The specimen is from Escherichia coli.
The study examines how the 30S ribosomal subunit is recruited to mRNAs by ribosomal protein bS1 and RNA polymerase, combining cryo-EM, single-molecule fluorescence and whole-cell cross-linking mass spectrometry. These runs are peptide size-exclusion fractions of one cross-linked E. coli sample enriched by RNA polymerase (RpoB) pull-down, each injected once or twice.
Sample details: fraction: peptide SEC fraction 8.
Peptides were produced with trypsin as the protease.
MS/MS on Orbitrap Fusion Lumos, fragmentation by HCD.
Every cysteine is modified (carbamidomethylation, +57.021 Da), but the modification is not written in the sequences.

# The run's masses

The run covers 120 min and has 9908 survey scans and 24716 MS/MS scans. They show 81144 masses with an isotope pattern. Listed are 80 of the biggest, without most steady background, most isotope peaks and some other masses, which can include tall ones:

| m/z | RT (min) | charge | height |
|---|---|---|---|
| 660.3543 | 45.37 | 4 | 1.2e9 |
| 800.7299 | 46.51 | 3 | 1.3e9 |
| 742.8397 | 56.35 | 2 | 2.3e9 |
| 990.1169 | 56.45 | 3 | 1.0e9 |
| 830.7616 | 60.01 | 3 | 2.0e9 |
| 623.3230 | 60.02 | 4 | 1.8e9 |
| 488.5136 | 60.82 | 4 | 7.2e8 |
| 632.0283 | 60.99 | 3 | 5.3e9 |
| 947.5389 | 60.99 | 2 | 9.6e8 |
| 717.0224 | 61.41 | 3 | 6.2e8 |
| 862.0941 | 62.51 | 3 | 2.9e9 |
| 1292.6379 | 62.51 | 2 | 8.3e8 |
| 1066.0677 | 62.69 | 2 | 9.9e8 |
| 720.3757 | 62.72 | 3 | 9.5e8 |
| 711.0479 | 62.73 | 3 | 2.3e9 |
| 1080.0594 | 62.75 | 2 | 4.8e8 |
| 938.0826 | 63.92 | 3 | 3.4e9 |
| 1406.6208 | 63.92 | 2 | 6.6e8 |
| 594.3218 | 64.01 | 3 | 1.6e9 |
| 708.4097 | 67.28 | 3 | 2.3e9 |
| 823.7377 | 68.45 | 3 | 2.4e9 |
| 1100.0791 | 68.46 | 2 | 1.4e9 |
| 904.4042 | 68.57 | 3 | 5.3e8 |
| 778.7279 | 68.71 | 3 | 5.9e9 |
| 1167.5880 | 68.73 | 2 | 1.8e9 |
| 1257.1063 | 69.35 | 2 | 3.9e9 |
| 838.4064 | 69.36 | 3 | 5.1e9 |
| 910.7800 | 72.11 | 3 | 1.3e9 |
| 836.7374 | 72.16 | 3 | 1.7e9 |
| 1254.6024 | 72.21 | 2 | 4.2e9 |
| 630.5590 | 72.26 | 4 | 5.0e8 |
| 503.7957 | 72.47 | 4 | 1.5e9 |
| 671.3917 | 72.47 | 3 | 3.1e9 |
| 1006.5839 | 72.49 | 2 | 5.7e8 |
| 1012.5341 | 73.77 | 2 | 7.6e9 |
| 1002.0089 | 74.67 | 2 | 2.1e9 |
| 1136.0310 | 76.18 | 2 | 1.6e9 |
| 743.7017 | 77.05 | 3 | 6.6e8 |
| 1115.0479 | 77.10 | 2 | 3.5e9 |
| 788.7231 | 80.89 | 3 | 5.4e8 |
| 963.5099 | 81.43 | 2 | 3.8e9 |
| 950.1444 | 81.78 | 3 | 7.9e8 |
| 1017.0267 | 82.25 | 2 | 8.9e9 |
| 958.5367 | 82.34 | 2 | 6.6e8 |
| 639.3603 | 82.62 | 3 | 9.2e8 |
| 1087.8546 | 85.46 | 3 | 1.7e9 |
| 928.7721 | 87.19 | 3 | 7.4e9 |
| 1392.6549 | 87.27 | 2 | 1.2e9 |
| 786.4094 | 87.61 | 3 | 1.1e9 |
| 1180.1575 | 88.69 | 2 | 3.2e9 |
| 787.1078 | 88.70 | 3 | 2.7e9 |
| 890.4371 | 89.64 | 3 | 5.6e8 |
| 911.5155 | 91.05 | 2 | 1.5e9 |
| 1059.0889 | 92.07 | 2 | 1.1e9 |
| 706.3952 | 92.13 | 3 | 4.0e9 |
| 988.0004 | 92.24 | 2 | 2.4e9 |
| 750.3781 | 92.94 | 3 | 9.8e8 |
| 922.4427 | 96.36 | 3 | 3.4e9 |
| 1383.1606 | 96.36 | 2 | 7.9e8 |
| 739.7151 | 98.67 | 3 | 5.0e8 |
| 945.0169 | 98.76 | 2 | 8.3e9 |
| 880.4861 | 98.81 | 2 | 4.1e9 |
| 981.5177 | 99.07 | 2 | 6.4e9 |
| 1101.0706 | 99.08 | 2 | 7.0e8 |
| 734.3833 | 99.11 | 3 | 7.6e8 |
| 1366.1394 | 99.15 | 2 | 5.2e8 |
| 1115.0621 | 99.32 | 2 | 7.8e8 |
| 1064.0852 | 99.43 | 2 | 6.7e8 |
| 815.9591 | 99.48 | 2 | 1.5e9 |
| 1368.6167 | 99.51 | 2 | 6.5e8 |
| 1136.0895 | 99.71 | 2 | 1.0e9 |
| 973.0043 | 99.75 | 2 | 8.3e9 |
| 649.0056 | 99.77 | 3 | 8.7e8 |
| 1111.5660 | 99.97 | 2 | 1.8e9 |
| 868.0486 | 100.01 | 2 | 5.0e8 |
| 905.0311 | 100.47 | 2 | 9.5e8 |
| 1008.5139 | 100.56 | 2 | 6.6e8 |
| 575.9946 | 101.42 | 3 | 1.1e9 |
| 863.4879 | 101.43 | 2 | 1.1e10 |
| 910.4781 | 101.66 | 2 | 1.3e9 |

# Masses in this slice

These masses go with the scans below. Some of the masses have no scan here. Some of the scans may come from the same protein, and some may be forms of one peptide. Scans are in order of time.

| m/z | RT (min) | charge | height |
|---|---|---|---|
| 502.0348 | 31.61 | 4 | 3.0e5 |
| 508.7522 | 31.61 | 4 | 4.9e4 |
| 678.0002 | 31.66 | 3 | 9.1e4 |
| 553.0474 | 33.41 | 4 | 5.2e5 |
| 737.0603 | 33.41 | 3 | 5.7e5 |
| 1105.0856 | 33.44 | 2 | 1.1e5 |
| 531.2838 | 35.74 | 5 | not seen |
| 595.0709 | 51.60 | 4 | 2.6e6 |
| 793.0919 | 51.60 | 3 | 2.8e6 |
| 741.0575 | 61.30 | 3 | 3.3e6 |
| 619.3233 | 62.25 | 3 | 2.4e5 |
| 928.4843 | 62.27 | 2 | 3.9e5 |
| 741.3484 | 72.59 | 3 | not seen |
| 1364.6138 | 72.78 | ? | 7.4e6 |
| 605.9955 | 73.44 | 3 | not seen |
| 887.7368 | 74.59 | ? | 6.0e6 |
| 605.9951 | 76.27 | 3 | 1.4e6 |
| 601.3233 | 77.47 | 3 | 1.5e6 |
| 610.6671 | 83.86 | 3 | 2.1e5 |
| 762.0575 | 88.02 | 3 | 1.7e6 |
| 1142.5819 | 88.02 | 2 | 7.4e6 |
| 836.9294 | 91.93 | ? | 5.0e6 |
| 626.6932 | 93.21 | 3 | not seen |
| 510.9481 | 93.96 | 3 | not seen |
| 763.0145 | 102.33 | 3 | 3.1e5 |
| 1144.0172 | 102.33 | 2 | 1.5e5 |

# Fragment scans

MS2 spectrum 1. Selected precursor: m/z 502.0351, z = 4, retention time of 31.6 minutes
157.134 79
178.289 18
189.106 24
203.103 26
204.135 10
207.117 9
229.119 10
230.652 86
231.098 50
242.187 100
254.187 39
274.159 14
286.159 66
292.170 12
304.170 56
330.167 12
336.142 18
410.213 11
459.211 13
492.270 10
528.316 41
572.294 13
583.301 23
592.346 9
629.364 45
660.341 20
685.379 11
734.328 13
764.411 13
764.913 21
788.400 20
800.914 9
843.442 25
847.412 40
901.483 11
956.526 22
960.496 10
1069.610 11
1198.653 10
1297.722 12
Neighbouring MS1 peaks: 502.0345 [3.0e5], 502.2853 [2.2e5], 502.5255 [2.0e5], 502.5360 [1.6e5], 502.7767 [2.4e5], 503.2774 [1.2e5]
Plausible peptides:
* DTLLQLLFTFGVEPNIGK (60%)
Annotated peaks:
m/z 204.14: y2
m/z 528.32: y5
m/z 960.50: y9
m/z 330.17: b3

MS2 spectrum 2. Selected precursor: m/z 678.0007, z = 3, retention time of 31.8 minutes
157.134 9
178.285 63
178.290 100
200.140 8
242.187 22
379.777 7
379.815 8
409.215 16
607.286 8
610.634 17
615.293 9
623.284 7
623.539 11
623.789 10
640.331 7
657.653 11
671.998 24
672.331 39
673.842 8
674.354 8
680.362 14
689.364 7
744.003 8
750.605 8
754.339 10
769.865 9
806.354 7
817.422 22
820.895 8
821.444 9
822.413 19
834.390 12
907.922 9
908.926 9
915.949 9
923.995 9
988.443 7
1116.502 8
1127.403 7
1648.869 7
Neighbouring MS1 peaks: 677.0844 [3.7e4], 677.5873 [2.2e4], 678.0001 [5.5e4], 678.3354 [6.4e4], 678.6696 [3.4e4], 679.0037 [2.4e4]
Plausible peptides:
* TTGEHEVSFQVHSEVFAK (99%)
Annotated peaks:
m/z 680.36: y6
m/z 817.42: y7
m/z 409.22: y7²⁺
m/z 689.36: y12²⁺
m/z 822.41: y14²⁺
m/z 610.63: y16³⁺
m/z 754.34: b7
m/z 988.44: b9
m/z 1116.50: b10
m/z 834.39: b15²⁺
m/z 907.92: b16²⁺
m/z 200.14: y2-H2O
m/z 672.00: p-H2O³⁺
m/z 672.33: p-H2O³⁺+i

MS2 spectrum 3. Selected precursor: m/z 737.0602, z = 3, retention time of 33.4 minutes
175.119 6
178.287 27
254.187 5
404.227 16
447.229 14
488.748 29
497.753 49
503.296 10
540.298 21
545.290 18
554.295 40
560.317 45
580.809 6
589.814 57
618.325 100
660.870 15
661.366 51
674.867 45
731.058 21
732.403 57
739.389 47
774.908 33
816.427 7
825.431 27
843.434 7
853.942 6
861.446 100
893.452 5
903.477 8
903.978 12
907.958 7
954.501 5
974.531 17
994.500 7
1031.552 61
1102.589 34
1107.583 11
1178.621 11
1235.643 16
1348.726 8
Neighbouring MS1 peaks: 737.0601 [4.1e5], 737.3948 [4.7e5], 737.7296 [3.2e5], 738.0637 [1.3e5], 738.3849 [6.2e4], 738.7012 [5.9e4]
Plausible peptides:
* IIREHEDTLAGIEATGVTQR (99%)
Annotated peaks:
m/z 175.12: y1
m/z 404.23: y3
m/z 503.30: y4
m/z 560.32: y5
m/z 661.37: y6
m/z 732.40: y7
m/z 861.45: y8
m/z 974.53: y9
m/z 1031.55: y10
m/z 1102.59: y11
m/z 893.45: b7
m/z 447.23: b7²⁺
m/z 994.50: b8
m/z 497.75: b8²⁺
m/z 1107.58: b9
m/z 554.30: b9²⁺
m/z 1178.62: b10
m/z 589.81: b10²⁺
m/z 1235.64: b11
m/z 618.33: b11²⁺
m/z 1348.73: b12
m/z 674.87: b12²⁺
m/z 739.39: b13²⁺
m/z 774.91: b14²⁺
m/z 825.43: b15²⁺
m/z 853.94: b16²⁺
m/z 903.48: b17²⁺
m/z 843.43: y8-H2O
m/z 488.75: b8-H2O²⁺
m/z 545.29: b9-H2O²⁺
m/z 580.81: b10-H2O²⁺
m/z 816.43: b15-H2O²⁺
m/z 731.06: p-H2O³⁺
m/z 903.98: b17²⁺+i

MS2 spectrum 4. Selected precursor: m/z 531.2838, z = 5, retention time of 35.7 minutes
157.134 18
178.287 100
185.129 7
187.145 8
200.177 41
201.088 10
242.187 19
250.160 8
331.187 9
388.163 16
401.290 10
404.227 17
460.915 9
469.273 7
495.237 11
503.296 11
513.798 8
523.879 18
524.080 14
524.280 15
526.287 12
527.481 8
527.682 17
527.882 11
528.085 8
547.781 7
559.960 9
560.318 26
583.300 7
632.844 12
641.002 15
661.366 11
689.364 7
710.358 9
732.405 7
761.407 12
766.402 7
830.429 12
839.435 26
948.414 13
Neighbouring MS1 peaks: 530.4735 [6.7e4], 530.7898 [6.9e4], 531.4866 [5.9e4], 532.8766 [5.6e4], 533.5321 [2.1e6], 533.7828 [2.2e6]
Plausible peptides:
* EANKIIREHEDTLAGIEATGVTQR as its M+1 isotope (90%)
Annotated peaks:
m/z 404.23: y3
m/z 503.30: y4
m/z 560.32: y5
m/z 661.37: y6
m/z 331.19: y6²⁺
m/z 732.41: y7
m/z 201.09: b2
m/z 839.44: b15²⁺
m/z 559.96: b15³⁺
m/z 710.36: b12-NH3²⁺
m/z 766.40: b13-H2O²⁺
m/z 830.43: b15-H2O²⁺
m/z 527.48: p-H2O⁵⁺
m/z 527.68: p-NH3⁵⁺
m/z 527.88: p-NH3⁵⁺+i
m/z 528.09: p-NH3⁵⁺+2i

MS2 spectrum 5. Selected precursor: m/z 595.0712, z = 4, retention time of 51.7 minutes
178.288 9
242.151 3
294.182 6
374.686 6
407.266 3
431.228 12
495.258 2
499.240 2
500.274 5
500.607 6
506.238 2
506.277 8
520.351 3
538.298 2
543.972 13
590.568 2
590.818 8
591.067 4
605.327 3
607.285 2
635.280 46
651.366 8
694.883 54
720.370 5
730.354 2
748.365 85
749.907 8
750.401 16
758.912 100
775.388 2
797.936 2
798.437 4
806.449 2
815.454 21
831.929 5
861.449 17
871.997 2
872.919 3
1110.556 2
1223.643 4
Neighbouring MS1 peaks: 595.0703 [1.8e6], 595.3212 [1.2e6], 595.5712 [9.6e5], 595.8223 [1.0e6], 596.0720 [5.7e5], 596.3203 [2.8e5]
Plausible peptides:
* RYEGEIIQSDRPGENILLFK (99%)
Annotated peaks:
m/z 294.18: y2
m/z 407.27: y3
m/z 520.35: y4
m/z 651.37: y11²⁺
m/z 694.88: y12²⁺
m/z 758.91: y13²⁺
m/z 506.28: y13³⁺
m/z 815.45: y14²⁺
m/z 543.97: y14³⁺
m/z 872.00: y15²⁺
m/z 506.24: b4
m/z 635.28: b5
m/z 748.37: b6
m/z 374.69: b6²⁺
m/z 861.45: b7
m/z 431.23: b7²⁺
m/z 495.26: b8²⁺
m/z 872.92: b15²⁺
m/z 749.91: y13-H2O²⁺
m/z 750.40: y13-NH3²⁺
m/z 806.45: y14-H2O²⁺
m/z 730.35: b6-H2O
m/z 607.29: a5
m/z 720.37: a6
m/z 590.57: p-H2O⁴⁺
m/z 590.82: p-NH3⁴⁺
m/z 242.15: internal IQ
m/z 591.07: p-NH3⁴⁺+i

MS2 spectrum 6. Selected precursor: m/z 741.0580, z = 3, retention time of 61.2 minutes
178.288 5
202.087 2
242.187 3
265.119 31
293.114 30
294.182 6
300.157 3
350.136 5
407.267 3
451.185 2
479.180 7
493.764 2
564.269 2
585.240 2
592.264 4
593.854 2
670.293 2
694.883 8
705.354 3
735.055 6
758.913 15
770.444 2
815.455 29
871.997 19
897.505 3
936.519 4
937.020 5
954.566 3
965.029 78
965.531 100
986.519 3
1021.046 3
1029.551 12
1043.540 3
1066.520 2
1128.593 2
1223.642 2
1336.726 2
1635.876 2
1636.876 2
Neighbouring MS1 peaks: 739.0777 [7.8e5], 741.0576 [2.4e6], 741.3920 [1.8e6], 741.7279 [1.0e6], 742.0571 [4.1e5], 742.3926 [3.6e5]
Against scan 5, the neutral mass is about 156.10 Da lighter. Recurring here: scan 5's y2, y3, y12²⁺, y13²⁺, y14²⁺ and y15²⁺. Shifted by that mass: scan 5's b4 to 350.14 (b3 here), b5 to 479.18 (b4 here), b6 to 592.26 (b5 here), b7 to 705.35 (b6 here).
Plausible peptides:
* YEGEIIQSDRPGENILLFK (99%)
Annotated peaks:
m/z 294.18: y2
m/z 407.27: y3
m/z 593.85: y10²⁺
m/z 694.88: y12²⁺
m/z 758.91: y13²⁺
m/z 815.46: y14²⁺
m/z 872.00: y15²⁺
m/z 936.52: y16²⁺
m/z 965.03: y17²⁺
m/z 1029.55: y18²⁺
m/z 293.11: b2
m/z 350.14: b3
m/z 479.18: b4
m/z 592.26: b5
m/z 705.35: b6
m/z 1021.05: y18-NH3²⁺
m/z 265.12: a2
m/z 451.19: a4
m/z 564.27: a5
m/z 735.06: p-H2O³⁺
m/z 300.16: internal GEI
m/z 937.02: y16²⁺+i
m/z 965.53: y17²⁺+i

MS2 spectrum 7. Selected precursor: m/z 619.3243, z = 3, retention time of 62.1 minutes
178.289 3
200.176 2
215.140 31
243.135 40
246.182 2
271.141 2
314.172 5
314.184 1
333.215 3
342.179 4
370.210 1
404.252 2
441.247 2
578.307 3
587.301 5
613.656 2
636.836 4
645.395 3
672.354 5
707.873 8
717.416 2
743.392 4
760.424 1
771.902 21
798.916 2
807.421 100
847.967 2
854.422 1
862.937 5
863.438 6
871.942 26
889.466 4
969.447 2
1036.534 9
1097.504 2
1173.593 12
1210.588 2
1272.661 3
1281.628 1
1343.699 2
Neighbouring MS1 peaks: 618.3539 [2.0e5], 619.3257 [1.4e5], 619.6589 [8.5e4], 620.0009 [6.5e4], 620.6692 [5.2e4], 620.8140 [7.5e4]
Plausible peptides:
* IEAGAAAVHFEDQLASVK (99%)
Annotated peaks:
m/z 246.18: y2
m/z 333.22: y3
m/z 404.25: y4
m/z 645.40: y6
m/z 760.42: y7
m/z 889.47: y8
m/z 1036.53: y9
m/z 1173.59: y10
m/z 587.30: y10²⁺
m/z 1272.66: y11
m/z 636.84: y11²⁺
m/z 1343.70: y12
m/z 672.35: y12²⁺
m/z 707.87: y13²⁺
m/z 743.39: y14²⁺
m/z 771.90: y15²⁺
m/z 807.42: y16²⁺
m/z 871.94: y17²⁺
m/z 243.14: b2
m/z 314.17: b3
m/z 862.94: y17-H2O²⁺
m/z 215.14: a2
m/z 613.66: p-NH3³⁺
m/z 271.14: internal AGAA
m/z 863.44: y17-H2O²⁺+i

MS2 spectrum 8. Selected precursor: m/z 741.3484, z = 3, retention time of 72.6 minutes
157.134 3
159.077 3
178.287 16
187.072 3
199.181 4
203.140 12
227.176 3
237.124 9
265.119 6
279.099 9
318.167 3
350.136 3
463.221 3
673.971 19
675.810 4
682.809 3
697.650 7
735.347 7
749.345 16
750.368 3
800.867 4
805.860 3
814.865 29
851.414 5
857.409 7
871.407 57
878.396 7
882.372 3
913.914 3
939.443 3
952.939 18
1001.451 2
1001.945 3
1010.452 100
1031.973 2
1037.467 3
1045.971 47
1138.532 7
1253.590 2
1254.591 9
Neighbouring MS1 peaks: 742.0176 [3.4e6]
Plausible peptides:
* TYLNGDHVTHPDFMLYDAL (99%)
Annotated peaks:
m/z 203.14: y2
m/z 318.17: y3
m/z 265.12: b2
m/z 1138.53: b10
m/z 675.81: b12²⁺
m/z 749.35: b13²⁺
m/z 814.87: b14²⁺
m/z 871.41: b15²⁺
m/z 952.94: b16²⁺
m/z 1010.45: b17²⁺
m/z 1045.97: b18²⁺
m/z 463.22: y4-H2O
m/z 913.91: y16-H2O²⁺
m/z 805.86: b14-H2O²⁺
m/z 1001.95: b17-NH3²⁺
m/z 1037.47: b18-NH3²⁺
m/z 237.12: a2
m/z 735.35: p-H2O³⁺
m/z 159.08: internal DA-CO
m/z 187.07: internal DA
m/z 279.10: internal YD
m/z 350.14: internal YDA

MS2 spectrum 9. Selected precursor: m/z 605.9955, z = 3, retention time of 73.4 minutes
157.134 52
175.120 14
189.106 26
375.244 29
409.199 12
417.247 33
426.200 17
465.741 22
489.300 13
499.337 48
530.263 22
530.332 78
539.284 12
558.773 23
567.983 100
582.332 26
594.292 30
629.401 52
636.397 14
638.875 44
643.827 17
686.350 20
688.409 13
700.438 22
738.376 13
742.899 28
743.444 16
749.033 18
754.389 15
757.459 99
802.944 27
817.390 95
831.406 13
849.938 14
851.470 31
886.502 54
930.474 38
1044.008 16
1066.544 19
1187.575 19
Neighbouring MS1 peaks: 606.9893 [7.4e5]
Plausible peptides: unidentified

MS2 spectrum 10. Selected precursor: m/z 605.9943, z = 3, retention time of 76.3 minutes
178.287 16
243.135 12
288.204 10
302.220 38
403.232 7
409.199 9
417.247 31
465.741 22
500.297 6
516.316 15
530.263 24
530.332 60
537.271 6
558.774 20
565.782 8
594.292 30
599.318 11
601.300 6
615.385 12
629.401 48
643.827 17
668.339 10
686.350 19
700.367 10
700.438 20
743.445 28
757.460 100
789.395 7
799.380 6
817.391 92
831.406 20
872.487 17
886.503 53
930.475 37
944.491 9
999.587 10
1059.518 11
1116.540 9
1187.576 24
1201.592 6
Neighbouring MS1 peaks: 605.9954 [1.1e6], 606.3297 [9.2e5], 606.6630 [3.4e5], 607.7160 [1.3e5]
Plausible peptides:
* ERAEISMLEGAVLD(me)IR (60%)
* ERAEISMLEGAVLDIR(me) (30%)
Annotated peaks (best match):
m/z 288.20: y2
m/z 417.25: y3
m/z 530.33: y4
m/z 629.40: y5
m/z 700.44: y6
m/z 757.46: y7
m/z 886.50: y8
m/z 999.59: y9
m/z 500.30: y9²⁺
m/z 599.32: b5
m/z 686.35: b6
m/z 817.39: b7
m/z 409.20: b7²⁺
m/z 930.48: b8
m/z 465.74: b8²⁺
m/z 1059.52: b9
m/z 530.26: b9²⁺
m/z 1116.54: b10
m/z 558.77: b10²⁺
m/z 1187.58: b11
m/z 594.29: b11²⁺
m/z 643.83: b12²⁺
m/z 700.37: b13²⁺
m/z 668.34: b6-H2O
m/z 799.38: b7-H2O
m/z 789.40: a7
m/z 243.14: internal EI

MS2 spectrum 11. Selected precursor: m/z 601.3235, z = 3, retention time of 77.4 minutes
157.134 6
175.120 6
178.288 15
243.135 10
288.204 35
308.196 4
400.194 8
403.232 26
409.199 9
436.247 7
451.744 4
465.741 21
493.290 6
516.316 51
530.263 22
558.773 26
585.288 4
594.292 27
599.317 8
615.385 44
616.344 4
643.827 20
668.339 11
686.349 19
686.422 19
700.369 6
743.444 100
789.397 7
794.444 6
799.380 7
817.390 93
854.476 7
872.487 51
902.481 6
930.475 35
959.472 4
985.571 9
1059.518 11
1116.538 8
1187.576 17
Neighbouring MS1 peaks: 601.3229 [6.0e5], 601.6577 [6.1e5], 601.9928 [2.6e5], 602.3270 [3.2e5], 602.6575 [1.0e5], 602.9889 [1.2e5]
Plausible peptides:
* ERAEISMLEGAVLDIR (99%)
Annotated peaks:
m/z 175.12: y1
m/z 288.20: y2
m/z 403.23: y3
m/z 516.32: y4
m/z 615.39: y5
m/z 308.20: y5²⁺
m/z 686.42: y6
m/z 743.44: y7
m/z 872.49: y8
m/z 985.57: y9
m/z 493.29: y9²⁺
m/z 599.32: b5
m/z 686.35: b6
m/z 817.39: b7
m/z 409.20: b7²⁺
m/z 930.48: b8
m/z 465.74: b8²⁺
m/z 1059.52: b9
m/z 530.26: b9²⁺
m/z 1116.54: b10
m/z 558.77: b10²⁺
m/z 1187.58: b11
m/z 594.29: b11²⁺
m/z 643.83: b12²⁺
m/z 700.37: b13²⁺
m/z 854.48: y8-H2O
m/z 668.34: b6-H2O
m/z 799.38: b7-H2O
m/z 400.19: b7-H2O²⁺
m/z 585.29: b11-H2O²⁺
m/z 789.40: a7
m/z 902.48: a8
m/z 243.14: internal EI

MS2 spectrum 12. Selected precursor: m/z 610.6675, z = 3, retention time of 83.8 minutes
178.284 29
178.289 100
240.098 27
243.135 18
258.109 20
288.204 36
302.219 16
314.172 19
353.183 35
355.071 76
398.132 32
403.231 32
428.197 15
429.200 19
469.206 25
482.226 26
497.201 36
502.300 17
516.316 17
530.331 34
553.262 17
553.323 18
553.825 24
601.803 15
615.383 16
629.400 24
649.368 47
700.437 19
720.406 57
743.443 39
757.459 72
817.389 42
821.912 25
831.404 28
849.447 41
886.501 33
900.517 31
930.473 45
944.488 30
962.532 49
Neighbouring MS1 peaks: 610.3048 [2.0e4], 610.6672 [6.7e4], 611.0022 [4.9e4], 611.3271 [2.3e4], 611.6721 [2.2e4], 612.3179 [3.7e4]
Plausible peptides: none found

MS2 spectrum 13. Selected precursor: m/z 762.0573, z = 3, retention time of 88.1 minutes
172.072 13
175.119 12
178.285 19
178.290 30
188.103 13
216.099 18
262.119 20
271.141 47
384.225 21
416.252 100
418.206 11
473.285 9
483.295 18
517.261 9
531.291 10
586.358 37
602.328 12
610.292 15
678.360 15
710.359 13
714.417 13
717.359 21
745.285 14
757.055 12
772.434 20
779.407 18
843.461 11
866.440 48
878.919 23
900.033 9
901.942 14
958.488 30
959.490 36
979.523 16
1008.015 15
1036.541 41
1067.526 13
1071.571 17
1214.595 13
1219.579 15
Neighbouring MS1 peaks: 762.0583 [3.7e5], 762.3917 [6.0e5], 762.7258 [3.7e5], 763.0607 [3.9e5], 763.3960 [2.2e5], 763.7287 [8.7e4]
Plausible peptides:
* NGVLVFTGDYFLDEQGLPTAK (99%)
Annotated peaks:
m/z 416.25: y4
m/z 586.36: y6
m/z 714.42: y7
m/z 843.46: y8
m/z 958.49: y9
m/z 1071.57: y10
m/z 172.07: b2
m/z 271.14: b3
m/z 384.23: b4
m/z 483.30: b5
Probably co-isolated: FNVTTSAQSIEQLSTFLNER (3+), giving y1 175.12, b2 262.12, y3 418.21, y4 531.29, y5 678.36, y6 779.41, y7 866.44, y8 979.52

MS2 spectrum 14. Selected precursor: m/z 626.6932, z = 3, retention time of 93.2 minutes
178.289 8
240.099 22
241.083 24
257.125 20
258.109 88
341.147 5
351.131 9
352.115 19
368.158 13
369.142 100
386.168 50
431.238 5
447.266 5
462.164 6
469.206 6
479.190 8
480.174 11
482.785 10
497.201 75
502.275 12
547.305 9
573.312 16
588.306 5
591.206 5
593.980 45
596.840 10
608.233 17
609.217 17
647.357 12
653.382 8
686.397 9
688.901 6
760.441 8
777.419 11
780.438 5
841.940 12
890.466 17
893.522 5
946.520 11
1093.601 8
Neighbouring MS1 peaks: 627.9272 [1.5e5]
Plausible peptides:
* RAE(-h2o)LEAKLAEVLAAANAR (20%)
* RAELE(-h2o)AKLAEVLAAANAR (20%)
Annotated peaks (best match):
m/z 431.24: y4
m/z 502.28: y5
m/z 573.31: y6
m/z 686.40: y7
m/z 780.44: b7
m/z 893.52: b8
m/z 447.27: b8²⁺
m/z 482.79: b9²⁺
m/z 1093.60: b10
m/z 547.31: b10²⁺
m/z 596.84: b11²⁺
m/z 653.38: b12²⁺
m/z 688.90: b13²⁺

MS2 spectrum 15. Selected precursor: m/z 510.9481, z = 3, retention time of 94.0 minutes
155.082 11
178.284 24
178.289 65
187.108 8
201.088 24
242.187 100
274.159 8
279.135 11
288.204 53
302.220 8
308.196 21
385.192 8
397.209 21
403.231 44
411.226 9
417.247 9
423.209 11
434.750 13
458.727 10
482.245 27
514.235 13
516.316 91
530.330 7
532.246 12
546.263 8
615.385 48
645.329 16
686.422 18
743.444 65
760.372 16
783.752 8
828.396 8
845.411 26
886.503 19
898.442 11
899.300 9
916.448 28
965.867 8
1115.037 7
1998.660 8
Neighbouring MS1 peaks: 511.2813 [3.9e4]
Compared with scan 11, the neutral mass is about 271.13 Da lighter. Recurring here: that scan's y2, y3, y4, y5, y5²⁺, y6 and y7. Shifted by that mass: that scan's b10 to 845.41 (b8 here), b11 to 916.45 (b9 here).
Plausible peptides:
* AEISMLE(me)GAVLDIR (90%)
Annotated peaks:
m/z 288.20: y2
m/z 403.23: y3
m/z 516.32: y4
m/z 615.39: y5
m/z 308.20: y5²⁺
m/z 686.42: y6
m/z 743.44: y7
m/z 886.50: y8
m/z 201.09: b2
m/z 532.25: b5
m/z 645.33: b6
m/z 845.41: b8
m/z 916.45: b9
m/z 434.75: y8-H2O²⁺
m/z 514.24: b5-H2O
m/z 898.44: b9-H2O

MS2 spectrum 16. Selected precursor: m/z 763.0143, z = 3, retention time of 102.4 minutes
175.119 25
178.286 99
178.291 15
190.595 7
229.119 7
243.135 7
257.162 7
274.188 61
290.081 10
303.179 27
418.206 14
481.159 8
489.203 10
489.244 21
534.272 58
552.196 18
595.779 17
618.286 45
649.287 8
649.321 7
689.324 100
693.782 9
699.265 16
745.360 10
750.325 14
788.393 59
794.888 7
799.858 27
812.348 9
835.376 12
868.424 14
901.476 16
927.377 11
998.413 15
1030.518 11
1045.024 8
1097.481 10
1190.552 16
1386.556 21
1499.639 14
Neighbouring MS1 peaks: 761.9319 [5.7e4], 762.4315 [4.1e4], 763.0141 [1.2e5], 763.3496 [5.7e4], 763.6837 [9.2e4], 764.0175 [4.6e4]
Plausible peptides:
* DSYDAFLDAVCELVAEADQR (99%)
Annotated peaks:
m/z 175.12: y1
m/z 303.18: y2
m/z 418.21: y3
m/z 489.24: y4
m/z 618.29: y5
m/z 689.32: y6
m/z 788.39: y7
m/z 901.48: y8
m/z 1030.52: y9
m/z 1190.55: y10
m/z 595.78: y10²⁺
m/z 794.89: y14²⁺
m/z 868.42: y15²⁺
m/z 481.16: b4
m/z 552.20: b5
m/z 699.27: b6
m/z 812.35: b7
m/z 927.38: b8
m/z 998.41: b9
m/z 1097.48: b10
m/z 1386.56: b12
m/z 1499.64: b13
m/z 229.12: internal LD
m/z 243.14: internal EL
m/z 290.08: internal CE

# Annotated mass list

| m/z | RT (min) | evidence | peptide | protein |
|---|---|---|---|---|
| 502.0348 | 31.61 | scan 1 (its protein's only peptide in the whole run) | DTLLQLLFTFGVEPNIGK (uncertain) | epmA, if the peptide is right (rests on one peptide) |
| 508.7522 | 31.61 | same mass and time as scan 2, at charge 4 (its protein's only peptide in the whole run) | TTGEHEVSFQVHSEVFAK | rplI (rests on one peptide) |
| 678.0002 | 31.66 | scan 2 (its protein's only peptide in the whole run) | TTGEHEVSFQVHSEVFAK | rplI (rests on one peptide) |
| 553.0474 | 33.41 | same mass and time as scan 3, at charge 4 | IIREHEDTLAGIEATGVTQR | yciN |
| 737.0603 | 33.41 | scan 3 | IIREHEDTLAGIEATGVTQR | yciN |
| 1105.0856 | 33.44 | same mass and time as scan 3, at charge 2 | IIREHEDTLAGIEATGVTQR | yciN |
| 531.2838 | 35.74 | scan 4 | EANKIIREHEDTLAGIEATGVTQR as its M+1 isotope | yciN |
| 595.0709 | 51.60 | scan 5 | RYEGEIIQSDRPGENILLFK | aldA |
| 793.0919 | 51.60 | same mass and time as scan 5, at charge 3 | RYEGEIIQSDRPGENILLFK | aldA |
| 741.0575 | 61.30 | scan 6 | YEGEIIQSDRPGENILLFK | aldA |
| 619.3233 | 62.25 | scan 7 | IEAGAAAVHFEDQLASVK | aceA |
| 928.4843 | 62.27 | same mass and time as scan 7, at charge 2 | IEAGAAAVHFEDQLASVK | aceA |
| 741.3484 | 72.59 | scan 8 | TYLNGDHVTHPDFMLYDAL | Glutathione S-transferase class-mu 26 kDa isozyme (P08515) |
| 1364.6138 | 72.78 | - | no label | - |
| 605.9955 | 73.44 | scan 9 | no label | - |
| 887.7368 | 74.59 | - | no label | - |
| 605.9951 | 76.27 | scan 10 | ERAEISMLEGAVLD(me)IR (site uncertain) | Glutathione S-transferase class-mu 26 kDa isozyme (P08515) |
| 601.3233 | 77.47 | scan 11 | ERAEISMLEGAVLDIR | Glutathione S-transferase class-mu 26 kDa isozyme (P08515) |
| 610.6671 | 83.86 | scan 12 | no label | - |
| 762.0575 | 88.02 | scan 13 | NGVLVFTGDYFLDEQGLPTAK | yciN |
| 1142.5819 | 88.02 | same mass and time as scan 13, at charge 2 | NGVLVFTGDYFLDEQGLPTAK | yciN |
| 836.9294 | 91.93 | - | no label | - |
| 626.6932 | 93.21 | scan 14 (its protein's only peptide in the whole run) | RAE(-h2o)LEAKLAEVLAAANAR (only a guess) | rplI, if the peptide is right (rests on one peptide) |
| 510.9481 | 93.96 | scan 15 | AEISMLE(me)GAVLDIR | Glutathione S-transferase class-mu 26 kDa isozyme (P08515) |
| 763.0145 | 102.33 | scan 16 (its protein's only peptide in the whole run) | DSYDAFLDAVCELVAEADQR | nagK (rests on one peptide) |
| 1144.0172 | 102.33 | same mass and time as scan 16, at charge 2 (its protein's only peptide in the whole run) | DSYDAFLDAVCELVAEADQR | nagK (rests on one peptide) |

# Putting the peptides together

- Scans 3, 4 and 13: 3 peptides of Protein YciN (yciN, P0AB63). These scans cover residues 16-60 of its 83 residues.
- Scans 5 and 6: 2 peptides of Lactaldehyde dehydrogenase (aldA, P25553). These scans cover residues 121-140 of its 479 residues.
- Scans 8, 10, 11 and 15: 3 peptides of Glutathione S-transferase class-mu 26 kDa isozyme (P08515, Schistosoma japonicum). These scans cover residues 88-103 and 141-159 of its 218 residues.